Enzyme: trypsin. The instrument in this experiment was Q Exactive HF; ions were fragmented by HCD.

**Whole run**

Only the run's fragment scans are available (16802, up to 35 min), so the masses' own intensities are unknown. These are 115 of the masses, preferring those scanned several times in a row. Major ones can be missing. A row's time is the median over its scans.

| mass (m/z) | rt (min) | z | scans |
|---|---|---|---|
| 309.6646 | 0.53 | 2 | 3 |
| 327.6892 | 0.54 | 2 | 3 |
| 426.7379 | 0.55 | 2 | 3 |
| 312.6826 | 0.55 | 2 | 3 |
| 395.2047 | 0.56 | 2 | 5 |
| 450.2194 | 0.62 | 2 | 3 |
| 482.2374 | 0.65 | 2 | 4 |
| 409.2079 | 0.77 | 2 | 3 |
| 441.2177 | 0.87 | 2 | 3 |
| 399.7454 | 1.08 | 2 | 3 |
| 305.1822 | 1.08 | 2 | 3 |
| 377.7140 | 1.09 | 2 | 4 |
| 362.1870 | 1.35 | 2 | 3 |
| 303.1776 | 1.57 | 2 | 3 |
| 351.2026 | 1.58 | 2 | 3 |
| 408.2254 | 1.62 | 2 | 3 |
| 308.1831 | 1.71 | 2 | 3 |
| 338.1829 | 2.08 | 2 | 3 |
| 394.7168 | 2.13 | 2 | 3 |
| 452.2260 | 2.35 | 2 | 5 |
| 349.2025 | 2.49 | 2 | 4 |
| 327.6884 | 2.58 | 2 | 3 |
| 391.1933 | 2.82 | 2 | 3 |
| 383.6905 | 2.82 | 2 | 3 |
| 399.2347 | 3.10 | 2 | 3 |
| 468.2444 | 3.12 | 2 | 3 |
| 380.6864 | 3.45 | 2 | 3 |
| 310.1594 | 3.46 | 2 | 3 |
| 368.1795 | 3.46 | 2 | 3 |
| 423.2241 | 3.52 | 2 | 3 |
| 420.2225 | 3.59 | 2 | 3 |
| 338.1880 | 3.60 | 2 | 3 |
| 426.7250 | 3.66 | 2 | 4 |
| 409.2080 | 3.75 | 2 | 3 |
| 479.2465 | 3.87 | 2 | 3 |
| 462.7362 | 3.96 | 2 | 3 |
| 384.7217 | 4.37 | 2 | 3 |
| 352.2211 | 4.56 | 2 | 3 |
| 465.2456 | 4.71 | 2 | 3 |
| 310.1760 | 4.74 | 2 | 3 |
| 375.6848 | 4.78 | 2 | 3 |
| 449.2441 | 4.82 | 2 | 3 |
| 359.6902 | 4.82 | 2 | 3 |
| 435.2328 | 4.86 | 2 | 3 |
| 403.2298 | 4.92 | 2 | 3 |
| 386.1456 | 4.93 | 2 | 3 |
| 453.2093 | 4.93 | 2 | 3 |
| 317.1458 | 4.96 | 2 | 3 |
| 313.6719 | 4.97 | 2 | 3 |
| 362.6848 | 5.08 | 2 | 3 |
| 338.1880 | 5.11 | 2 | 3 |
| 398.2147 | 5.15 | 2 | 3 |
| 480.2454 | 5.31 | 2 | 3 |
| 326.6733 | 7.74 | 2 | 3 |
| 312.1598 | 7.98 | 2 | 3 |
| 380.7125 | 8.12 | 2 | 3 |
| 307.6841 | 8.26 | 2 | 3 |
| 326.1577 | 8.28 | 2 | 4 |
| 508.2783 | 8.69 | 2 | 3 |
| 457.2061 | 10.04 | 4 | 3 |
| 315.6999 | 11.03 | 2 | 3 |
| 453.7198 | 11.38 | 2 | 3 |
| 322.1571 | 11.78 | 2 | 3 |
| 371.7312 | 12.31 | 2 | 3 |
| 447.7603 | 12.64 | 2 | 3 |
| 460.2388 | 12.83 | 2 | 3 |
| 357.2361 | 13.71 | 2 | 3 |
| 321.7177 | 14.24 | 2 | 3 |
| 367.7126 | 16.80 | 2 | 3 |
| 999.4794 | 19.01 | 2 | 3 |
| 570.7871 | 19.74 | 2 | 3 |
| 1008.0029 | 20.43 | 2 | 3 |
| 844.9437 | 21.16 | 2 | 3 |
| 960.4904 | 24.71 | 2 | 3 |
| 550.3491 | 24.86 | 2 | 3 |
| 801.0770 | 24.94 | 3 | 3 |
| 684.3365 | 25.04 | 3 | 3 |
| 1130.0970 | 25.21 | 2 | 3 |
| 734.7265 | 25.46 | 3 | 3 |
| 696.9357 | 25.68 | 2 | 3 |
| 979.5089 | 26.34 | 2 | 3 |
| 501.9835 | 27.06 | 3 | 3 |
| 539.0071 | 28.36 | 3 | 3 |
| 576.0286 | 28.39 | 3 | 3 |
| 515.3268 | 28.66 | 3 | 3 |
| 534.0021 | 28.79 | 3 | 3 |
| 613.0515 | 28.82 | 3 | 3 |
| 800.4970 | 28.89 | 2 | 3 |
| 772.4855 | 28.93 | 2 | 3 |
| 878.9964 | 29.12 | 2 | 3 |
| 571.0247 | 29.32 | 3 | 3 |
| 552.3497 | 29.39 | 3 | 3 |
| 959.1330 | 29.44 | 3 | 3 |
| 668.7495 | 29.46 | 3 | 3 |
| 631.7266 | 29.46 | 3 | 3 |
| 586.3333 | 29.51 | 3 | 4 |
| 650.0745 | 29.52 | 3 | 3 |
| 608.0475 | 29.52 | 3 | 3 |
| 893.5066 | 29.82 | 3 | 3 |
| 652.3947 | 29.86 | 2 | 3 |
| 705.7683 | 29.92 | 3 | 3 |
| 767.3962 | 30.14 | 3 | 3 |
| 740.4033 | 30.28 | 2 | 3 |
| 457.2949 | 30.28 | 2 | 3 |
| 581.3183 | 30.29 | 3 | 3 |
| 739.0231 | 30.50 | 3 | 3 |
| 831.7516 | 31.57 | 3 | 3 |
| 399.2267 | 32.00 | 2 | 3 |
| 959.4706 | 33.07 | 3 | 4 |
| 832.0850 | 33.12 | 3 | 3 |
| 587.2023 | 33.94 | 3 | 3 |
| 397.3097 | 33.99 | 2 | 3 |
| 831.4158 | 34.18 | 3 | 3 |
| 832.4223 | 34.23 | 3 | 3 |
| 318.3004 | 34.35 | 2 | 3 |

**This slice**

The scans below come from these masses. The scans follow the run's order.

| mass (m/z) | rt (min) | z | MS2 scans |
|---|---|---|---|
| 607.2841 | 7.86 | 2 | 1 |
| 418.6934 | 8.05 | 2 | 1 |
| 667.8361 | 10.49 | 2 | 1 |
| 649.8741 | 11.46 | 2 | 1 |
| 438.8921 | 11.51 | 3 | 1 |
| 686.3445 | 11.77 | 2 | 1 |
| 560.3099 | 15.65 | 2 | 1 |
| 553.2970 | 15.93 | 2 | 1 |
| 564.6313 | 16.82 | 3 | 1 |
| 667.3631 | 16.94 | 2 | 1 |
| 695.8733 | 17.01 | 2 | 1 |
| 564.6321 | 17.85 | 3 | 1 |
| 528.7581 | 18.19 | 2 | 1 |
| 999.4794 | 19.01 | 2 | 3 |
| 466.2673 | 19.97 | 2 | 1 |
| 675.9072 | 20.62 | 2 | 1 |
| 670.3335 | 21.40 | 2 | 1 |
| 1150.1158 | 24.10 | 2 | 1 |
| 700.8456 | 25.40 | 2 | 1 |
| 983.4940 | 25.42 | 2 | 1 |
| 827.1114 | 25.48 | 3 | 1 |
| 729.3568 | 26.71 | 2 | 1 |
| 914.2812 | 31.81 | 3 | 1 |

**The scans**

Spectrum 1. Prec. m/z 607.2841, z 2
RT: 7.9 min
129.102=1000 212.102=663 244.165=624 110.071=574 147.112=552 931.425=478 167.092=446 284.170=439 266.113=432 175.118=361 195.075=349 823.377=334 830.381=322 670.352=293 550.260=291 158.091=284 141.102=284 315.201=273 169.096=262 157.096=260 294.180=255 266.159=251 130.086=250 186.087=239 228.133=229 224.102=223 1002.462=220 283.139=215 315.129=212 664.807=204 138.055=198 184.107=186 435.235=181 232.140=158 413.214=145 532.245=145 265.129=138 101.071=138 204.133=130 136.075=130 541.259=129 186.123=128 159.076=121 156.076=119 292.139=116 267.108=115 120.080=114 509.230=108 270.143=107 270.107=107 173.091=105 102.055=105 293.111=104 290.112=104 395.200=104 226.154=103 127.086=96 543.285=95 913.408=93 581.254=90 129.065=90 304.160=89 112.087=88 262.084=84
Annotated peaks: 147.112 [y1 +K] | 284.170 [y2 +H] | 413.214 [y3 +E] | 670.352 [y6 +GSI] | 830.381 [y7 +C[Carbamidomethyl]] | 931.425 [y8 +T] | 1002.462 [y9 +A] | 550.260 [y10(2+) +P] | 212.102 [b2 +NP] | 283.139 [b3 +A] | 129.102 [y1-H2O] | 130.086 [y1-NH3] | 266.159 [y2-H2O] | 395.200 [y3-H2O] | 913.408 [y8-H2O] | 541.259 [y10-H2O(2+)] | 195.075 [b2-NH3] | 265.129 [b3-H2O] | 266.113 [b3-NH3] | 184.107 [a2] | 270.143 [int PAT] | 102.055 [immonium E] | 110.071 [immonium H]
Top hit: NPATC[Carbamidomethyl]GSIEHK
Confidence in the match: 99%

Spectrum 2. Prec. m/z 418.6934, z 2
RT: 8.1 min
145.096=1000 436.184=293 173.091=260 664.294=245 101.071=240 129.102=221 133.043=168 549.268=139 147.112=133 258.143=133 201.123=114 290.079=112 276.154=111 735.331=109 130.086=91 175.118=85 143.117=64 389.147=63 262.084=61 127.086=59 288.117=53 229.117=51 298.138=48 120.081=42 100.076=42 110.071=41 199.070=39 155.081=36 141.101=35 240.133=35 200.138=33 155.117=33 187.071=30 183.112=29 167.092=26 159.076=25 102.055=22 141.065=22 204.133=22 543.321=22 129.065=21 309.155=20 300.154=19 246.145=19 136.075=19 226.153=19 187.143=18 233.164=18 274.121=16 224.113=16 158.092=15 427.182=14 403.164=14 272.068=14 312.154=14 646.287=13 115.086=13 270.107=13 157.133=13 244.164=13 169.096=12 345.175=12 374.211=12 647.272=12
Annotated peaks: 147.112 [y1 +K] | 276.154 [y2 +E] | 436.184 [y3 +C[Carbamidomethyl]] | 549.268 [y4 +I] | 664.294 [y5 +D] | 735.331 [y6 +A] | 173.091 [b2 +TA] | 288.117 [b3 +D] | 129.102 [y1-H2O] | 130.086 [y1-NH3] | 258.143 [y2-H2O] | 646.287 [y5-H2O] | 647.272 [y5-NH3] | 155.081 [b2-H2O] | 270.107 [b3-H2O] | 145.096 [a2] | 159.076 [int AD-CO] | 187.071 [int AD] | 201.123 [int DI-CO] | 229.117 [int DI] | 262.084 [int C[Carbamidomethyl]E-CO] | 272.068 [int C[Carbamidomethyl]E-H2O] | 274.121 [int IC[Carbamidomethyl]] | 290.079 [int C[Carbamidomethyl]E] | 300.154 [int ADI] | 389.147 [int DIC[Carbamidomethyl]] | 403.164 [int IC[Carbamidomethyl]E] | 102.055 [immonium E] | 133.043 [immonium C(cam)]
Top hit: TADIC[Carbamidomethyl]EK
Confidence in the match: 99%

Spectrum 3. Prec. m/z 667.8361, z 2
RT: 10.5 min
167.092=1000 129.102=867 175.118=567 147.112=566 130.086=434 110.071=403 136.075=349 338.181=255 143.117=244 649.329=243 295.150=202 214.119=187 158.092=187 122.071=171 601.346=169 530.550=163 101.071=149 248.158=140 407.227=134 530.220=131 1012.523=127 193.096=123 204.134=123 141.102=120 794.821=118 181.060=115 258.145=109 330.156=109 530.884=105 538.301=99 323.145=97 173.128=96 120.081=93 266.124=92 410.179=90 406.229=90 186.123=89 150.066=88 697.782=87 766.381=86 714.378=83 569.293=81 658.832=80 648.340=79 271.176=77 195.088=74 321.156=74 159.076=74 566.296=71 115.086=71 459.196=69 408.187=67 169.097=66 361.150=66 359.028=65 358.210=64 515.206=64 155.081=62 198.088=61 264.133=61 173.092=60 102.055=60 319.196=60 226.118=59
Annotated peaks: 147.112 [y1 +K] | 248.158 [y2 +T] | 319.196 [y3 +A] | 406.229 [y4 +S] | 569.293 [y5 +Y] | 1012.523 [y10] | 323.145 [b4] | 410.179 [b5 +S] | 766.381 [b9] | 129.102 [y1-H2O] | 130.086 [y1-NH3] | 566.296 [y11-H2O(2+)] | 101.071 [a2] | 158.092 [a3] | 295.150 [a4] | 658.832 [precursor-H2O(2+)] | 258.145 [int GSL] | 110.071 [immonium H] | 136.075 [immonium Y]
Top hit: AGGHSGSLVYSATK
Confidence in the match: 99%

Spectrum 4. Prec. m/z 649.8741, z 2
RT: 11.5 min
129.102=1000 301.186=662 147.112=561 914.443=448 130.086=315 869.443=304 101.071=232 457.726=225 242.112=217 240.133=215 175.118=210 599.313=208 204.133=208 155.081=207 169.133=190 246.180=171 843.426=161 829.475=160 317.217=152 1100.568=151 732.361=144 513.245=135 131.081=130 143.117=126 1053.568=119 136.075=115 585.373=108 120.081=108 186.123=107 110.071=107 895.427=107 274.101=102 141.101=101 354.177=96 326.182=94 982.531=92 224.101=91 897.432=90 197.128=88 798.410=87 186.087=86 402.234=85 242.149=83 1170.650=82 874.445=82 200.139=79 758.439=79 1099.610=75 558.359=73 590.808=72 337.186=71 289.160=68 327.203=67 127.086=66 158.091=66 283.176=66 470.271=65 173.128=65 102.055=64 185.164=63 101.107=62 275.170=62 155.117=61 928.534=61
Annotated peaks: 147.112 [y1 +K] | 246.180 [y2 +V] | 317.217 [y3 +A] | 558.359 [y6 +GAI] | 758.439 [y8 +AE] | 829.475 [y9 +A] | 928.534 [y10 +V] | 1099.610 [y12 +GN] | 1170.650 [y13 +A] | 200.139 [b2 +KA] | 470.271 [b5 +GNV] | 798.410 [b9] | 869.443 [b10 +A] | 982.531 [b11 +I] | 1053.568 [b12 +A] | 129.102 [y1-H2O] | 130.086 [y1-NH3] | 240.133 [b3-NH3] | 354.177 [b4-NH3] | 101.107 [a1] | 242.149 [int VAA] | 102.055 [immonium E]
Top hit: KAGNVAAEGAIAVK
Confidence in the match: 99%

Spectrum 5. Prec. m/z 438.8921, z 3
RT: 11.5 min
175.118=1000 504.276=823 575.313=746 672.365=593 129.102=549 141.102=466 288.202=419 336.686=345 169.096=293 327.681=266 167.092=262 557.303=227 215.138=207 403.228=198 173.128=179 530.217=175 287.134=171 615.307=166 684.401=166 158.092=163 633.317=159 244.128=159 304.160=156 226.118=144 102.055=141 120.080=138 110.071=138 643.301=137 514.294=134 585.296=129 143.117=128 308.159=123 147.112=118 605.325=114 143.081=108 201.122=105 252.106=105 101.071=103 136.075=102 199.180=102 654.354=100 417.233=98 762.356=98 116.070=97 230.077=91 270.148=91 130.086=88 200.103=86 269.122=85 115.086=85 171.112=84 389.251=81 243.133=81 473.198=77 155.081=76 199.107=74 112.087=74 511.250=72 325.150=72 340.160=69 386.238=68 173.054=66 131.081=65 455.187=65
Annotated peaks: 175.118 [y1 +R] | 304.160 [y2 +E] | 403.228 [y3 +V] | 504.276 [y4 +T] | 575.313 [y5 +A] | 672.365 [y6 +P] | 336.686 [y6(2+)] | 230.077 [b2 +ND] | 473.198 [b4 +KD] | 530.217 [b5 +G] | 643.301 [b6 +I] | 158.092 [y1-NH3] | 287.134 [y2-NH3] | 244.128 [y4-NH3(2+)] | 557.303 [y5-H2O] | 654.354 [y6-H2O] | 327.681 [y6-H2O(2+)] | 340.160 [b3-H2O] | 455.187 [b4-H2O] | 615.307 [a6] | 141.102 [int PA-CO] | 143.117 [int GI-CO] | 169.096 [int PA] | 171.112 [int GI] | 173.054 [int DG] | 173.128 [int TV-CO] | 201.122 [int TV] | 102.055 [immonium E] | 112.087 [immonium R-NH3]
Top hit: NDKDGIPATVER
Confidence in the match: 99%

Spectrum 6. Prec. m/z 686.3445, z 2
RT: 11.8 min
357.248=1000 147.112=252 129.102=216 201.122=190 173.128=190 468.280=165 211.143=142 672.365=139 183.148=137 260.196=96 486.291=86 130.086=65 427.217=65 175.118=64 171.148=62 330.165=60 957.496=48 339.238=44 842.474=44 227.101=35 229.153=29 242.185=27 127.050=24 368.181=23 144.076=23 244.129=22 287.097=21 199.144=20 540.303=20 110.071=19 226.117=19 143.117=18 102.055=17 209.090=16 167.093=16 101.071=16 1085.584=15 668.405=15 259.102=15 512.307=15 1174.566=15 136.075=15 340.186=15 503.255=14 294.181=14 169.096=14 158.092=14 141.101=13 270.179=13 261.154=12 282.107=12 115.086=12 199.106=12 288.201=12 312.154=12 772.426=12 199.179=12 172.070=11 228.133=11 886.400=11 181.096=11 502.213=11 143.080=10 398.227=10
Annotated peaks: 175.118 [y1 +R] | 672.365 [y6] | 842.474 [y8 +GI] | 957.496 [y9 +D] | 1085.584 [y10 +K] | 172.070 [b1 +[Carbamidomethyl]-N] | 287.097 [b2 +D] | 158.092 [y1-NH3] | 144.076 [a1] | 259.102 [a2] | 102.055 [immonium E]
Top hit: [Carbamidomethyl]-NDKDGIPATVER
Confidence in the match: 40%

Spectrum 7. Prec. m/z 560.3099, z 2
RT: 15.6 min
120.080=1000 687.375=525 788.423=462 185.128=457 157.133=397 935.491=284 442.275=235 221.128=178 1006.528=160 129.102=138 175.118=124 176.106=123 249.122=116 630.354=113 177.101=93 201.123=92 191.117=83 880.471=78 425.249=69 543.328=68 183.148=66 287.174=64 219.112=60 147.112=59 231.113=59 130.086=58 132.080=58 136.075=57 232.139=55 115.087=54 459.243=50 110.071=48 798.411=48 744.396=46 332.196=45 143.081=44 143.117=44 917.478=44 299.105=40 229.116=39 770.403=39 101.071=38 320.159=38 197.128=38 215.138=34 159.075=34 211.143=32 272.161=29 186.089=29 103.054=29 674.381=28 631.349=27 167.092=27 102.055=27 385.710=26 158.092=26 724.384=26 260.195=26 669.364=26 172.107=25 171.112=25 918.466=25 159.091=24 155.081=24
Annotated peaks: 175.118 [y1 +R] | 232.139 [y2 +G] | 442.275 [y4 +PI] | 543.328 [y5 +T] | 630.354 [y6 +S] | 687.375 [y7 +G] | 788.423 [y8 +T] | 935.491 [y9 +F] | 1006.528 [y10 +A] | 185.128 [b2 +IA] | 332.196 [b3 +F] | 158.092 [y1-NH3] | 425.249 [y4-NH3] | 669.364 [y7-H2O] | 385.710 [y8-H2O(2+)] | 917.478 [y9-H2O] | 918.466 [y9-NH3] | 459.243 [y9-H2O(2+)] | 157.133 [a2] | 143.117 [int IG-CO] | 159.075 [int TG] | 171.112 [int IG] | 183.148 [int PI-CO] | 191.117 [int AF-CO] | 211.143 [int PI] | 219.112 [int AF] | 221.128 [int FT-CO] | 231.113 [int FT-H2O] | 249.122 [int FT] | 320.159 [int AFT] | 120.080 [immonium F]
Top hit: IAFTGSTPIGR
Confidence in the match: 99%

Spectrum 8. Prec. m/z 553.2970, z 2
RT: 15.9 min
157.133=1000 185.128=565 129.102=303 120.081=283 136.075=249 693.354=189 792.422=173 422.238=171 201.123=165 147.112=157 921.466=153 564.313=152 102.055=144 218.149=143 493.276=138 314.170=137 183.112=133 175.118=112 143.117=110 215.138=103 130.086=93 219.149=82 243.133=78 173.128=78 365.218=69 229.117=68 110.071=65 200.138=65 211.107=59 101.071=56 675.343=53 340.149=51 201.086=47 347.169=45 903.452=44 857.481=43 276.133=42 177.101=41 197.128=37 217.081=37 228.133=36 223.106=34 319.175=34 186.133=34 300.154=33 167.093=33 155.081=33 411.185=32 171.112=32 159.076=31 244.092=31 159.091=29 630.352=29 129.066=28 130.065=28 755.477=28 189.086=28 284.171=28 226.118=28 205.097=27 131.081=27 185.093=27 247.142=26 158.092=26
Annotated peaks: 147.112 [y1 +K] | 218.149 [y2 +A] | 365.218 [y3 +F] | 422.238 [y4 +G] | 493.276 [y5 +A] | 247.142 [y5(2+)] | 564.313 [y6 +A] | 693.354 [y7 +E] | 792.422 [y8 +V] | 921.466 [y9 +E] | 185.128 [b2 +AL] | 314.170 [b3 +E] | 129.102 [y1-H2O] | 130.086 [y1-NH3] | 200.138 [y2-H2O] | 201.123 [y2-NH3] | 675.343 [y7-H2O] | 903.452 [y9-H2O] | 157.133 [a2] | 101.071 [int AG-CO] | 129.066 [int AG] | 177.101 [int GF-CO] | 201.086 [int EA] | 205.097 [int GF] | 211.107 [int EV-H2O] | 215.138 [int LE-CO] | 229.117 [int EV] | 243.133 [int LE] | 276.133 [int AGF] | 300.154 [int VEA] | 347.169 [int AAGF] | 102.055 [immonium E] | 120.081 [immonium F] | 186.133 [b2 M+1]
Top hit: ALEVEAAGFAK
Confidence in the match: 99%

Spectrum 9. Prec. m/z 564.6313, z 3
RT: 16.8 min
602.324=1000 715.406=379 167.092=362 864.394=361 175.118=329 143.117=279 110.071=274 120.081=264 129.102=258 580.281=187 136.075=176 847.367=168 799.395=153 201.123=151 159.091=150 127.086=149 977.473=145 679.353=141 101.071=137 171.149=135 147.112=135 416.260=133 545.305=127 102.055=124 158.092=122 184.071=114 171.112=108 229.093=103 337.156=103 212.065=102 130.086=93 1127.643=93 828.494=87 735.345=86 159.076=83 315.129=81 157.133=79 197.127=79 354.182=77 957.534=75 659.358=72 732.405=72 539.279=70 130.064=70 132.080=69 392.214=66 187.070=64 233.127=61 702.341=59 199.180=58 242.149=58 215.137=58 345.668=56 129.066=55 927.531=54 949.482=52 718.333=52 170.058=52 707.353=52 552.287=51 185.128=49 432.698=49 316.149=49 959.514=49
Annotated peaks: 175.118 [y1 +R] | 416.260 [y3 +QL] | 545.305 [y4 +E] | 602.324 [y5 +G] | 715.406 [y6 +I] | 828.494 [y7 +I] | 957.534 [y8 +E] | 1127.643 [y10 +GI] | 732.405 [y13(2+) +AAH[Carbamidomethyl]] | 229.093 [b2 +NN] | 735.345 [b7] | 864.394 [b8 +E] | 432.698 [b8(2+)] | 977.473 [b9 +I] | 158.092 [y1-NH3] | 212.065 [b2-NH3] | 718.333 [b7-NH3] | 847.367 [b8-NH3] | 707.353 [a7] | 949.482 [a9] | 143.117 [int GI-CO] | 159.076 [int GE-CO] | 171.112 [int GI] | 187.070 [int GE] | 242.149 [int QL] | 315.129 [int GEQ] | 101.071 [immonium Q] | 102.055 [immonium E] | 110.071 [immonium H]
Top hit: NNAAH[Carbamidomethyl]GIEIIGEQLR
Confidence in the match: 70%

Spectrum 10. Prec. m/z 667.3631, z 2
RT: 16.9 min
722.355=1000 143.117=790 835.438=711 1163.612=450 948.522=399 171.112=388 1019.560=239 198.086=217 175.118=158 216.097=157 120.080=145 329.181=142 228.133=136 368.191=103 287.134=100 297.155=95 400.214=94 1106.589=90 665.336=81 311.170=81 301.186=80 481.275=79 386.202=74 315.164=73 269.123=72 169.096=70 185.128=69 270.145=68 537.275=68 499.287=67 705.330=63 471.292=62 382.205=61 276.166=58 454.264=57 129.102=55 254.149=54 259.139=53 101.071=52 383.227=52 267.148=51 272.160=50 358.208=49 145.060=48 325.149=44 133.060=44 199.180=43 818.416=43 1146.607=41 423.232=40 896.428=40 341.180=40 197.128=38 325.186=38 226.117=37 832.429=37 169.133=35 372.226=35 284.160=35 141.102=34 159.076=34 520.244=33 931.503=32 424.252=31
Annotated peaks: 175.118 [y1 +R] | 276.166 [y2 +T] | 423.232 [y3 +F] | 537.275 [y4 +N] | 665.336 [y5 +Q] | 722.355 [y6 +G] | 835.438 [y7 +I] | 948.522 [y8 +L] | 1019.560 [y9 +A] | 1106.589 [y10 +S] | 1163.612 [y11 +G] | 171.112 [b2 +AV] | 228.133 [b3 +G] | 315.164 [b4 +S] | 386.202 [b5 +A] | 499.287 [b6 +L] | 259.139 [y2-NH3] | 520.244 [y4-NH3] | 705.330 [y6-NH3] | 818.416 [y7-NH3] | 931.503 [y8-NH3] | 297.155 [b4-H2O] | 368.191 [b5-H2O] | 481.275 [b6-H2O] | 143.117 [a2] | 358.208 [a5] | 471.292 [a6] | 145.060 [int GS] | 159.076 [int SA] | 185.128 [int AL] | 198.086 [int GSA-H2O] | 216.097 [int GSA] | 254.149 [int SAL-H2O] | 272.160 [int SAL] | 329.181 [int GSAL] | 101.071 [immonium Q] | 120.080 [immonium F]
Top hit: AVGSALIGQNFTR
Confidence in the match: 99%

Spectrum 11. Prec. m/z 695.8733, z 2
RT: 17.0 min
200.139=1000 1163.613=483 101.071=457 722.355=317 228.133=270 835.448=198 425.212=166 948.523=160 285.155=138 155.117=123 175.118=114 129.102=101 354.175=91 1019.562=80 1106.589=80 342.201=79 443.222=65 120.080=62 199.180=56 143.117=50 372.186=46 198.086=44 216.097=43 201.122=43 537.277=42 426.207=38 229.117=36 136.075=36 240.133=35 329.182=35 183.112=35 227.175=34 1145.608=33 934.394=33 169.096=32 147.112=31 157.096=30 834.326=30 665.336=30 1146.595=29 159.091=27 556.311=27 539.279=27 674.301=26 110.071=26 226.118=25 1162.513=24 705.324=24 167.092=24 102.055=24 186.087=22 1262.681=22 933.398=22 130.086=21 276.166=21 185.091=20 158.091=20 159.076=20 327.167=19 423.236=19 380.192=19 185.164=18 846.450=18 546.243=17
Compared with scan 10, this peptide measures about 57.02 Da heavier. The peaks in common include scan 10's y3, y4, y5, y6, y8, y9, y10 and y11. Shifted by that mass: that scan's b2 to 228.133, b3 to 285.155, b4 to 372.186, b5 to 443.222, b6 to 556.311.
Annotated peaks: 175.118 [y1 +R] | 276.166 [y2 +T] | 423.236 [y3 +F] | 537.277 [y4 +N] | 665.336 [y5 +Q] | 722.355 [y6 +G] | 948.523 [y8 +LI] | 1019.562 [y9 +A] | 1106.589 [y10 +S] | 1163.613 [y11 +G] | 1262.681 [y12 +V] | 228.133 [b2 +[Carbamidomethyl]-AV] | 285.155 [b3 +G] | 372.186 [b4 +S] | 443.222 [b5 +A] | 556.311 [b6 +L] | 158.091 [y1-NH3] | 705.324 [y6-NH3] | 1145.608 [y11-H2O] | 1146.595 [y11-NH3] | 354.175 [b4-H2O] | 425.212 [b5-H2O] | 101.071 [a1] | 200.139 [a2] | 129.102 [int VG-CO] | 157.096 [int VG] | 159.076 [int SA] | 186.087 [int GQ] | 198.086 [int GSA-H2O] | 199.180 [int LI-CO] | 216.097 [int GSA] | 227.175 [int LI] | 329.182 [int GSAL] | 120.080 [immonium F]
Top hit: [Carbamidomethyl]-AVGSALIGQNFTR
Confidence in the match: 75%

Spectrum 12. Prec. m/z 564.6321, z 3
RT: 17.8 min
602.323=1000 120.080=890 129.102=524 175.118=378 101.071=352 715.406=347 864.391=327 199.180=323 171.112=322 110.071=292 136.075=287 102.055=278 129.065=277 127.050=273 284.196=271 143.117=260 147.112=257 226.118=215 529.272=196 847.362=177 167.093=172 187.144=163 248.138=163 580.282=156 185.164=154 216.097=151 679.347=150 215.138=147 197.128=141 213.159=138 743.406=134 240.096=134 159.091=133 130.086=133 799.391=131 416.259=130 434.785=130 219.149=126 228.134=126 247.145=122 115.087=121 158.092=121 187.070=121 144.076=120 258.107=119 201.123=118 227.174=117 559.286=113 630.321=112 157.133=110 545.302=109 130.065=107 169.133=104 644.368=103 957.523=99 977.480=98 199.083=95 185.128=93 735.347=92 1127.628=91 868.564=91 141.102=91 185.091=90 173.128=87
Annotated peaks: 175.118 [y1 +R] | 416.259 [y3 +QL] | 545.302 [y4 +E] | 602.323 [y5 +G] | 715.406 [y6 +I] | 957.523 [y8 +EI] | 1127.628 [y10 +GI] | 735.347 [b7] | 864.391 [b8 +E] | 977.480 [b9 +I] | 158.092 [y1-NH3] | 847.362 [b8-NH3] | 144.076 [a1] | 284.196 [int IIG] | 101.071 [immonium Q] | 102.055 [immonium E] | 110.071 [immonium H]
Top hit: [Carbamidomethyl]-NNAAHGIEIIGEQLR
Confidence in the match: 55%
Runners-up: NNAAH[Carbamidomethyl]GIEIIGEQLR (confidence 15%)

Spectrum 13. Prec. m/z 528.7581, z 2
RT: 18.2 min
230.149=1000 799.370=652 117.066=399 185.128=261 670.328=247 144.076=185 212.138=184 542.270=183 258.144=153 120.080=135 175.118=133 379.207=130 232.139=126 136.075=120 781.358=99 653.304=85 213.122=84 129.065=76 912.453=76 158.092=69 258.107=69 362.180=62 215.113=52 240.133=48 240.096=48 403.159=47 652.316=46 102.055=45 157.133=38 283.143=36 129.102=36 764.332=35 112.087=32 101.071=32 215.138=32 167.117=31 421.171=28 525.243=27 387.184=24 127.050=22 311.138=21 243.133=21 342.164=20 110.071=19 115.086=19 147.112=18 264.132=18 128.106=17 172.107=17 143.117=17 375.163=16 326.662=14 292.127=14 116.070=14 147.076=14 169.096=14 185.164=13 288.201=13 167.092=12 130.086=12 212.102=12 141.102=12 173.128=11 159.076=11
Annotated peaks: 175.118 [y1 +R] | 232.139 [y2 +G] | 379.207 [y3 +F] | 542.270 [y4 +Y] | 670.328 [y5 +Q] | 799.370 [y6 +E] | 912.453 [y7 +L] | 258.144 [b2 +[Carbamidomethyl]-SL] | 387.184 [b3 +E] | 158.092 [y1-NH3] | 215.113 [y2-NH3] | 362.180 [y3-NH3] | 525.243 [y4-NH3] | 653.304 [y5-NH3] | 781.358 [y6-H2O] | 240.133 [b2-H2O] | 117.066 [a1] | 230.149 [a2] | 215.138 [int LE-CO] | 240.096 [int EQ-H2O] | 243.133 [int LE] | 258.107 [int EQ] | 264.132 [int QY-CO] | 283.143 [int YF-CO] | 292.127 [int QY] | 311.138 [int YF] | 403.159 [int EQY-H2O] | 421.171 [int EQY] | 101.071 [immonium Q] | 102.055 [immonium E] | 112.087 [immonium R-NH3] | 120.080 [immonium F] | 136.075 [immonium Y]
Top hit: [Carbamidomethyl]-SLEQYFGR
Confidence in the match: 85%

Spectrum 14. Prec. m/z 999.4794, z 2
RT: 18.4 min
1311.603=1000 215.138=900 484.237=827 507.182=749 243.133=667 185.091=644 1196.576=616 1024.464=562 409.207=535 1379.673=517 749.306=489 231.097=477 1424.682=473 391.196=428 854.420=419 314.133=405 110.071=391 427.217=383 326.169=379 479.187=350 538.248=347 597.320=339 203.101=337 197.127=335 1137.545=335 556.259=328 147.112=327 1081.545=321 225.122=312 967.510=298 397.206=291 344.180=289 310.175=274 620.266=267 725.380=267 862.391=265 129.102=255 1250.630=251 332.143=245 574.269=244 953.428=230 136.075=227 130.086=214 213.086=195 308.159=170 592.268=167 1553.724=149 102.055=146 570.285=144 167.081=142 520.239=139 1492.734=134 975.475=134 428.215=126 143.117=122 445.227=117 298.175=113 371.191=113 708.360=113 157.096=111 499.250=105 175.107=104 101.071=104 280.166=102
Annotated peaks: no assignments
Top hit: no peptide assigned

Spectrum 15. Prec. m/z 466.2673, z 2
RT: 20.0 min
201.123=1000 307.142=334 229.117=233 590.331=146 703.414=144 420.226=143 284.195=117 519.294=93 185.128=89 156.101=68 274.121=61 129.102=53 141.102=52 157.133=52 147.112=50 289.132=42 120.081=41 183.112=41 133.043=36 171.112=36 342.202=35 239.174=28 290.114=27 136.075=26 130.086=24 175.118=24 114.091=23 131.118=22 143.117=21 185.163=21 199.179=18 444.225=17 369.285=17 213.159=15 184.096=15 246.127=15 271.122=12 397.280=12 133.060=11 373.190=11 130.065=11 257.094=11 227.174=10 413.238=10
Annotated peaks: 147.112 [y1 +K] | 307.142 [y2 +C[Carbamidomethyl]] | 420.226 [y3 +I] | 519.294 [y4 +V] | 590.331 [y5 +A] | 703.414 [y6 +L] | 229.117 [b2 +DI] | 342.202 [b3 +L] | 413.238 [b4 +A] | 129.102 [y1-H2O] | 130.086 [y1-NH3] | 289.132 [y2-H2O] | 290.114 [y2-NH3] | 201.123 [a2] | 143.117 [int AV-CO] | 157.133 [int LA-CO] | 171.112 [int AV] | 185.128 [int LA] | 185.163 [int VI-CO] | 199.179 [int IL-CO] | 213.159 [int VI] | 227.174 [int IL] | 246.127 [int IC[Carbamidomethyl]-CO] | 274.121 [int IC[Carbamidomethyl]] | 284.195 [int LAV] | 373.190 [int VIC[Carbamidomethyl]] | 397.280 [int ILAV] | 444.225 [int AVIC[Carbamidomethyl]] | 133.043 [immonium C(cam)]
Top hit: DILAVIC[Carbamidomethyl]K
Confidence in the match: 99%

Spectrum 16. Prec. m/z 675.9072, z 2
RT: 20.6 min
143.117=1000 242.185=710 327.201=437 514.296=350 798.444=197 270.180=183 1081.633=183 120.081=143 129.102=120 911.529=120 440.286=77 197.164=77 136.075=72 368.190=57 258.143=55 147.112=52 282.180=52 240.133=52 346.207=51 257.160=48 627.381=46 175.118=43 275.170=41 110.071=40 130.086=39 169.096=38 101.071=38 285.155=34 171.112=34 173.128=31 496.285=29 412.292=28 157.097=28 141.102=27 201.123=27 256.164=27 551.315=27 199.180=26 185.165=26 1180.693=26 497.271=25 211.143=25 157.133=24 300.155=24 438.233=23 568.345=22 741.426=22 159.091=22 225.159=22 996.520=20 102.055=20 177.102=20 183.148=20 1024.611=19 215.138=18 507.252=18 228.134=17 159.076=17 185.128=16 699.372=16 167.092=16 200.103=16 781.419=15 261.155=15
Annotated peaks: 147.112 [y1 +K] | 275.170 [y2 +Q] | 346.207 [y3 +A] | 514.296 [y5 +PA] | 627.381 [y6 +L] | 741.426 [y7 +N] | 798.444 [y8 +G] | 911.529 [y9 +L] | 1024.611 [y10 +L] | 1081.633 [y11 +G] | 1180.693 [y12 +V] | 171.112 [b1 +[Carbamidomethyl]-L] | 270.180 [b2 +V] | 327.201 [b3 +G] | 440.286 [b4 +L] | 129.102 [y1-H2O] | 130.086 [y1-NH3] | 257.160 [y2-H2O] | 258.143 [y2-NH3] | 497.271 [y5-NH3] | 781.419 [y8-NH3] | 143.117 [a1] | 242.185 [a2] | 412.292 [a4] | 141.102 [int PA-CO] | 157.097 [int VG] | 169.096 [int PA] | 183.148 [int LP-CO] | 200.103 [int AQ] | 211.143 [int LP] | 228.134 [int NL] | 240.133 [int PAA] | 282.180 [int LPA] | 285.155 [int LGN] | 368.190 [int PAAQ] | 101.071 [immonium Q]
Top hit: [Carbamidomethyl]-LVGLLGNLPAAQK
Confidence in the match: 90%

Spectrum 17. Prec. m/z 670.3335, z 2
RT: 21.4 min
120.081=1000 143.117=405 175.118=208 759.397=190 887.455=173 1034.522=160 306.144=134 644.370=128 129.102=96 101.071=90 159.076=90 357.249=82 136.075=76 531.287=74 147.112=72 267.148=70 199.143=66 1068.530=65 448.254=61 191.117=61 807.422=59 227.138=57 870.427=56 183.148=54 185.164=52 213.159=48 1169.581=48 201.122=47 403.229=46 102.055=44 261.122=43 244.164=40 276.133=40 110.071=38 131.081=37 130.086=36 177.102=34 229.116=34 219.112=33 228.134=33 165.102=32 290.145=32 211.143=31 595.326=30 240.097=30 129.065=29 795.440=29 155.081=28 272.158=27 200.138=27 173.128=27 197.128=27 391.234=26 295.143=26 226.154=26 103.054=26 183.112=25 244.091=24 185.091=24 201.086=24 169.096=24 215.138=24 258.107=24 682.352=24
Annotated peaks: 175.118 [y1 +R] | 290.145 [y2 +N[Deamidated]] | 403.229 [y3 +L] | 531.287 [y4 +Q] | 644.370 [y5 +I] | 759.397 [y6 +D] | 887.455 [y7 +Q] | 1034.522 [y8 +F] | 159.076 [b2 +TG] | 306.144 [b3 +F] | 870.427 [y7-NH3] | 131.081 [a2] | 201.122 [int DI-CO] | 229.116 [int DI] | 244.091 [int QD] | 267.148 [int FF-CO] | 276.133 [int FQ] | 295.143 [int FF] | 101.071 [immonium Q] | 120.081 [immonium F]
Top hit: TGFFQDIQLN[Deamidated]R
Confidence in the match: 99%

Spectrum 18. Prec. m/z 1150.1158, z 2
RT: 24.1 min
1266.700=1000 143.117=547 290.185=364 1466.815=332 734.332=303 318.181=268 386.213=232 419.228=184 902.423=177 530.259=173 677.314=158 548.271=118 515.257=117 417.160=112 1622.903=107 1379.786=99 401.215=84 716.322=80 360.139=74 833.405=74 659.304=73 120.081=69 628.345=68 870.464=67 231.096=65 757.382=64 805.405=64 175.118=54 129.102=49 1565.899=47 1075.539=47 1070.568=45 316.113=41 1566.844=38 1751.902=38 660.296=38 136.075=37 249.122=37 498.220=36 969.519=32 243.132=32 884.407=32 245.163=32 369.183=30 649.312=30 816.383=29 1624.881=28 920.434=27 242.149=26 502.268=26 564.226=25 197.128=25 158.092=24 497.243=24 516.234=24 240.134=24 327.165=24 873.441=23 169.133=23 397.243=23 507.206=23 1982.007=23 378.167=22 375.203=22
Annotated peaks: 175.118 [y1 +R] | 386.213 [y3 +PN] | 515.257 [y4 +E] | 628.345 [y5 +I] | 757.382 [y6 +E] | 870.464 [y7 +I] | 1070.568 [y9 +TV] | 1266.700 [y11 +PV] | 1379.786 [y12 +I] | 1466.815 [y13 +S] | 1565.899 [y14 +V] | 1622.903 [y15 +G] | 318.181 [b2 +[Carbamidomethyl]-IF] | 419.228 [b3 +T] | 548.271 [b4 +E] | 677.314 [b5 +E] | 734.332 [b6 +G] | 833.405 [b7 +V] | 920.434 [b8 +S] | 158.092 [y1-NH3] | 369.183 [y3-NH3] | 497.243 [y4-H2O] | 401.215 [b3-H2O] | 530.259 [b4-H2O] | 659.304 [b5-H2O] | 716.322 [b6-H2O] | 902.423 [b8-H2O] | 143.117 [a1] | 290.185 [a2] | 805.405 [a7] | 169.133 [int PV-CO] | 197.128 [int PV] | 231.096 [int TE] | 243.132 [int IE] | 249.122 [int FT] | 316.113 [int EEG] | 360.139 [int TEE] | 378.167 [int FTE] | 397.243 [int VSIP] | 417.160 [int TEEG] | 507.206 [int FTEE] | 120.081 [immonium F]
Top hit: [Carbamidomethyl]-IFTEEGVSIPVTVIEIEPNR
Confidence in the match: 70%

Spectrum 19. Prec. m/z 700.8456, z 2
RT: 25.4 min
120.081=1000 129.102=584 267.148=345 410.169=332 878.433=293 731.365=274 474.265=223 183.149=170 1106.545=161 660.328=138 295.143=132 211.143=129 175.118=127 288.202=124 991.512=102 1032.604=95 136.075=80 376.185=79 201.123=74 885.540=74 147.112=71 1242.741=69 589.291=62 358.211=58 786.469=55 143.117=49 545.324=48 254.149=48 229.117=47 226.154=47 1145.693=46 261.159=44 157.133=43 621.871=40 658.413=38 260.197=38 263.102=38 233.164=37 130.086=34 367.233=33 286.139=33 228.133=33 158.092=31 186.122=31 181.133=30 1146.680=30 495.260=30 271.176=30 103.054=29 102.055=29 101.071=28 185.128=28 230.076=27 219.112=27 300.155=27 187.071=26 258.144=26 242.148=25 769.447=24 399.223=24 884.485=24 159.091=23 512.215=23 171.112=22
Annotated peaks: 175.118 [y1 +R] | 288.202 [y2 +L] | 474.265 [y4 +GE] | 589.291 [y5 +D] | 660.328 [y6 +A] | 731.365 [y7 +A] | 878.433 [y8 +F] | 991.512 [y9 +L] | 1106.545 [y10 +D] | 295.143 [b2 +FF] | 410.169 [b3 +D] | 158.092 [y1-NH3] | 271.176 [y2-NH3] | 267.148 [a2] | 187.071 [int AD] | 201.123 [int DL-CO] | 219.112 [int FA] | 229.117 [int DL] | 233.164 [int LF-CO] | 261.159 [int LF] | 263.102 [int FD] | 300.155 [int GEL] | 376.185 [int FDL] | 102.055 [immonium E] | 120.081 [immonium F]
Top hit: FFDLFAADGELR
Confidence in the match: 99%

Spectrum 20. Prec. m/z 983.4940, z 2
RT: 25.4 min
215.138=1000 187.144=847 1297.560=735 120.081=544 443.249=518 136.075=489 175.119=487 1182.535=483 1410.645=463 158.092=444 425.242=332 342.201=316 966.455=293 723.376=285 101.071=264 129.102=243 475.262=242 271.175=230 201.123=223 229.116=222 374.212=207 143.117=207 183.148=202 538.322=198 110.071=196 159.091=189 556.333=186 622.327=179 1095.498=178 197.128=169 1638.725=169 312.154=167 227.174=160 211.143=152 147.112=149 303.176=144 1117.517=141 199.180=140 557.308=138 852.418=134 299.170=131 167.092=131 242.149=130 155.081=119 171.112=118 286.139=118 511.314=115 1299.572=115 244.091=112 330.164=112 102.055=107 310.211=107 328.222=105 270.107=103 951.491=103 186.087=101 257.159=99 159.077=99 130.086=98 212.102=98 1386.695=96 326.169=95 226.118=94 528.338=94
Annotated peaks: 175.119 [y1 +R] | 303.176 [y2 +Q] | 374.212 [y3 +A] | 475.262 [y4 +T] | 622.327 [y5 +F] | 723.376 [y6 +T] | 852.418 [y7 +E] | 966.455 [y8 +N] | 1095.498 [y9 +E] | 1182.535 [y10 +S] | 1297.560 [y11 +D] | 1410.645 [y12 +L] | 215.138 [b2 +TL] | 328.222 [b3 +L] | 443.249 [b4 +D] | 556.333 [b5 +L] | 158.092 [y1-NH3] | 197.128 [b2-H2O] | 310.211 [b3-H2O] | 425.242 [b4-H2O] | 538.322 [b5-H2O] | 187.144 [a2] | 528.338 [a5] | 199.180 [int LL-CO] | 201.123 [int LD-CO] | 227.174 [int LL] | 229.116 [int LD] | 244.091 [int EN] | 342.201 [int LLD] | 101.071 [immonium Q] | 102.055 [immonium E] | 120.081 [immonium F]
Top hit: TLLDLLDSENETFTAQR
Confidence in the match: 99%

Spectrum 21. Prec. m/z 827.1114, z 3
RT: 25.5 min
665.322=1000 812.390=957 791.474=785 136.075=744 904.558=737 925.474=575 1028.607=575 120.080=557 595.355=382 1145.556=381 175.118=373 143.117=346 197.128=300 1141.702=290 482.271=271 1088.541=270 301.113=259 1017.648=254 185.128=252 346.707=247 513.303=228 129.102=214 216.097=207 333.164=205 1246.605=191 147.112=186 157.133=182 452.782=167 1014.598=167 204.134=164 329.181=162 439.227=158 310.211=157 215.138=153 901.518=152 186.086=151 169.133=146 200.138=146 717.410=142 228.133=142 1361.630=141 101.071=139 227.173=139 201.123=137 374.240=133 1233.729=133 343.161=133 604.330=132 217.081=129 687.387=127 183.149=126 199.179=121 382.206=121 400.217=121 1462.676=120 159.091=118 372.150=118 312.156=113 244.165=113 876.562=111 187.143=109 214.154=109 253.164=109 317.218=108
Annotated peaks: 175.118 [y1 +R] | 439.227 [y3 +TY] | 665.322 [y5 +PE] | 333.164 [y5(2+)] | 812.390 [y6 +F] | 925.474 [y7 +L] | 1088.541 [y8 +Y] | 1145.556 [y9 +G] | 1246.605 [y10 +T] | 1361.630 [y11 +D] | 1462.676 [y12 +T] | 482.271 [b4] | 595.355 [b5 +I] | 346.707 [b6(2+) +P] | 791.474 [b7 +V] | 904.558 [b8 +I] | 452.782 [b8(2+)] | 1017.648 [b9 +L] | 253.164 [b2-NH3] | 687.387 [b13-H2O(2+)] | 876.562 [a8] | 169.133 [int PV-CO] | 187.143 [int LT-CO] | 197.128 [int PV] | 199.179 [int IL-CO] | 215.138 [int LT] | 217.081 [int TD] | 227.173 [int IL] | 310.211 [int IPV] | 120.080 [immonium F] | 136.075 [immonium Y]
Top hit: IRPDIPVILTDTGYLFPETYR
Confidence in the match: 99%

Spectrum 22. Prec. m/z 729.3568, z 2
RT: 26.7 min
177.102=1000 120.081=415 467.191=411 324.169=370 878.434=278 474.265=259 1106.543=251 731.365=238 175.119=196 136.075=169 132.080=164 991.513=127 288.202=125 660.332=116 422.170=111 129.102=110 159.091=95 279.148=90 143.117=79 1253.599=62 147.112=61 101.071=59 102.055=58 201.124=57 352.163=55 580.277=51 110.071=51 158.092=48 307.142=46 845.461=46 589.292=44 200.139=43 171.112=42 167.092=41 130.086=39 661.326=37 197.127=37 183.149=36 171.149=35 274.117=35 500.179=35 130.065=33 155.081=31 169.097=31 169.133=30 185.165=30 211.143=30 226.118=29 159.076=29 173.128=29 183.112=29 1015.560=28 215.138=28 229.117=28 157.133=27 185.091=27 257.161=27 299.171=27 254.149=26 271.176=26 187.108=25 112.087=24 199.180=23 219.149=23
Compared with scan 19, the neutral mass is about 57.02 Da heavier. The peaks in common include scan 19's y2, y4, y5, y6, y7, y8, y9 and y10. Moved by the same mass: scan 19's b2 to 352.163, b3 to 467.191.
Annotated peaks: 175.119 [y1 +R] | 288.202 [y2 +L] | 474.265 [y4 +GE] | 589.292 [y5 +D] | 660.332 [y6 +A] | 731.365 [y7 +A] | 878.434 [y8 +F] | 991.513 [y9 +L] | 1106.543 [y10 +D] | 352.163 [b2 +[Carbamidomethyl]-FF] | 467.191 [b3 +D] | 580.277 [b4 +L] | 158.092 [y1-NH3] | 271.176 [y2-NH3] | 177.102 [a1] | 324.169 [a2] | 201.124 [int DL-CO] | 229.117 [int DL] | 102.055 [immonium E] | 112.087 [immonium R-NH3] | 120.081 [immonium F]
Top hit: [Carbamidomethyl]-FFDLFAADGELR
Confidence in the match: 75%

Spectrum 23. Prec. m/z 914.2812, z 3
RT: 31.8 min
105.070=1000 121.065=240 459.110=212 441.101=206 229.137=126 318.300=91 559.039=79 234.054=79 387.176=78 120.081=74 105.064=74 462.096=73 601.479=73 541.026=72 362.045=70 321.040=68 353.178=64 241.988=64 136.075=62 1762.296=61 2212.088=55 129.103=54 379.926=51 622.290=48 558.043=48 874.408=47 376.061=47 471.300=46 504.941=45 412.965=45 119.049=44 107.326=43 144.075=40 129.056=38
Annotated peaks: no assignments
Top hit: no peptide assigned

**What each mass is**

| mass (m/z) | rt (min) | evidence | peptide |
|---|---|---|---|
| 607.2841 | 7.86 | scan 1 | NPATC[Carbamidomethyl]GSIEHK |
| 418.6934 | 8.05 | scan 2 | TADIC[Carbamidomethyl]EK |
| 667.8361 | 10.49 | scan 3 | AGGHSGSLVYSATK |
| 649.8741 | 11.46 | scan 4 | KAGNVAAEGAIAVK |
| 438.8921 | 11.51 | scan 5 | NDKDGIPATVER |
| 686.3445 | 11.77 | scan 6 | [Carbamidomethyl]-NDKDGIPATVER (only a guess) |
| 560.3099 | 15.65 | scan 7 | IAFTGSTPIGR |
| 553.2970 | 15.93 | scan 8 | ALEVEAAGFAK |
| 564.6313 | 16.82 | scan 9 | NNAAH[Carbamidomethyl]GIEIIGEQLR (uncertain) |
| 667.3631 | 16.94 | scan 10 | AVGSALIGQNFTR |
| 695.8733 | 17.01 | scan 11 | [Carbamidomethyl]-AVGSALIGQNFTR (uncertain) |
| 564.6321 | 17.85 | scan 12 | [Carbamidomethyl]-NNAAHGIEIIGEQLR (uncertain) |
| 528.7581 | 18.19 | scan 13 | [Carbamidomethyl]-SLEQYFGR |
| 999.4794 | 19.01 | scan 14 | unassigned |
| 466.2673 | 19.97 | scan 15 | DILAVIC[Carbamidomethyl]K |
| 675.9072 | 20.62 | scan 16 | [Carbamidomethyl]-LVGLLGNLPAAQK |
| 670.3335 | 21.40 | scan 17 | TGFFQDIQLN[Deamidated]R |
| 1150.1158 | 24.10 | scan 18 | [Carbamidomethyl]-IFTEEGVSIPVTVIEIEPNR (uncertain) |
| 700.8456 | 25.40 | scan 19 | FFDLFAADGELR |
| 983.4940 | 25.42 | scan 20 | TLLDLLDSENETFTAQR |
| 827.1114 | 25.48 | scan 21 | IRPDIPVILTDTGYLFPETYR |
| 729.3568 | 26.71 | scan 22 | [Carbamidomethyl]-FFDLFAADGELR (uncertain) |
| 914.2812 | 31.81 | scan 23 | unassigned |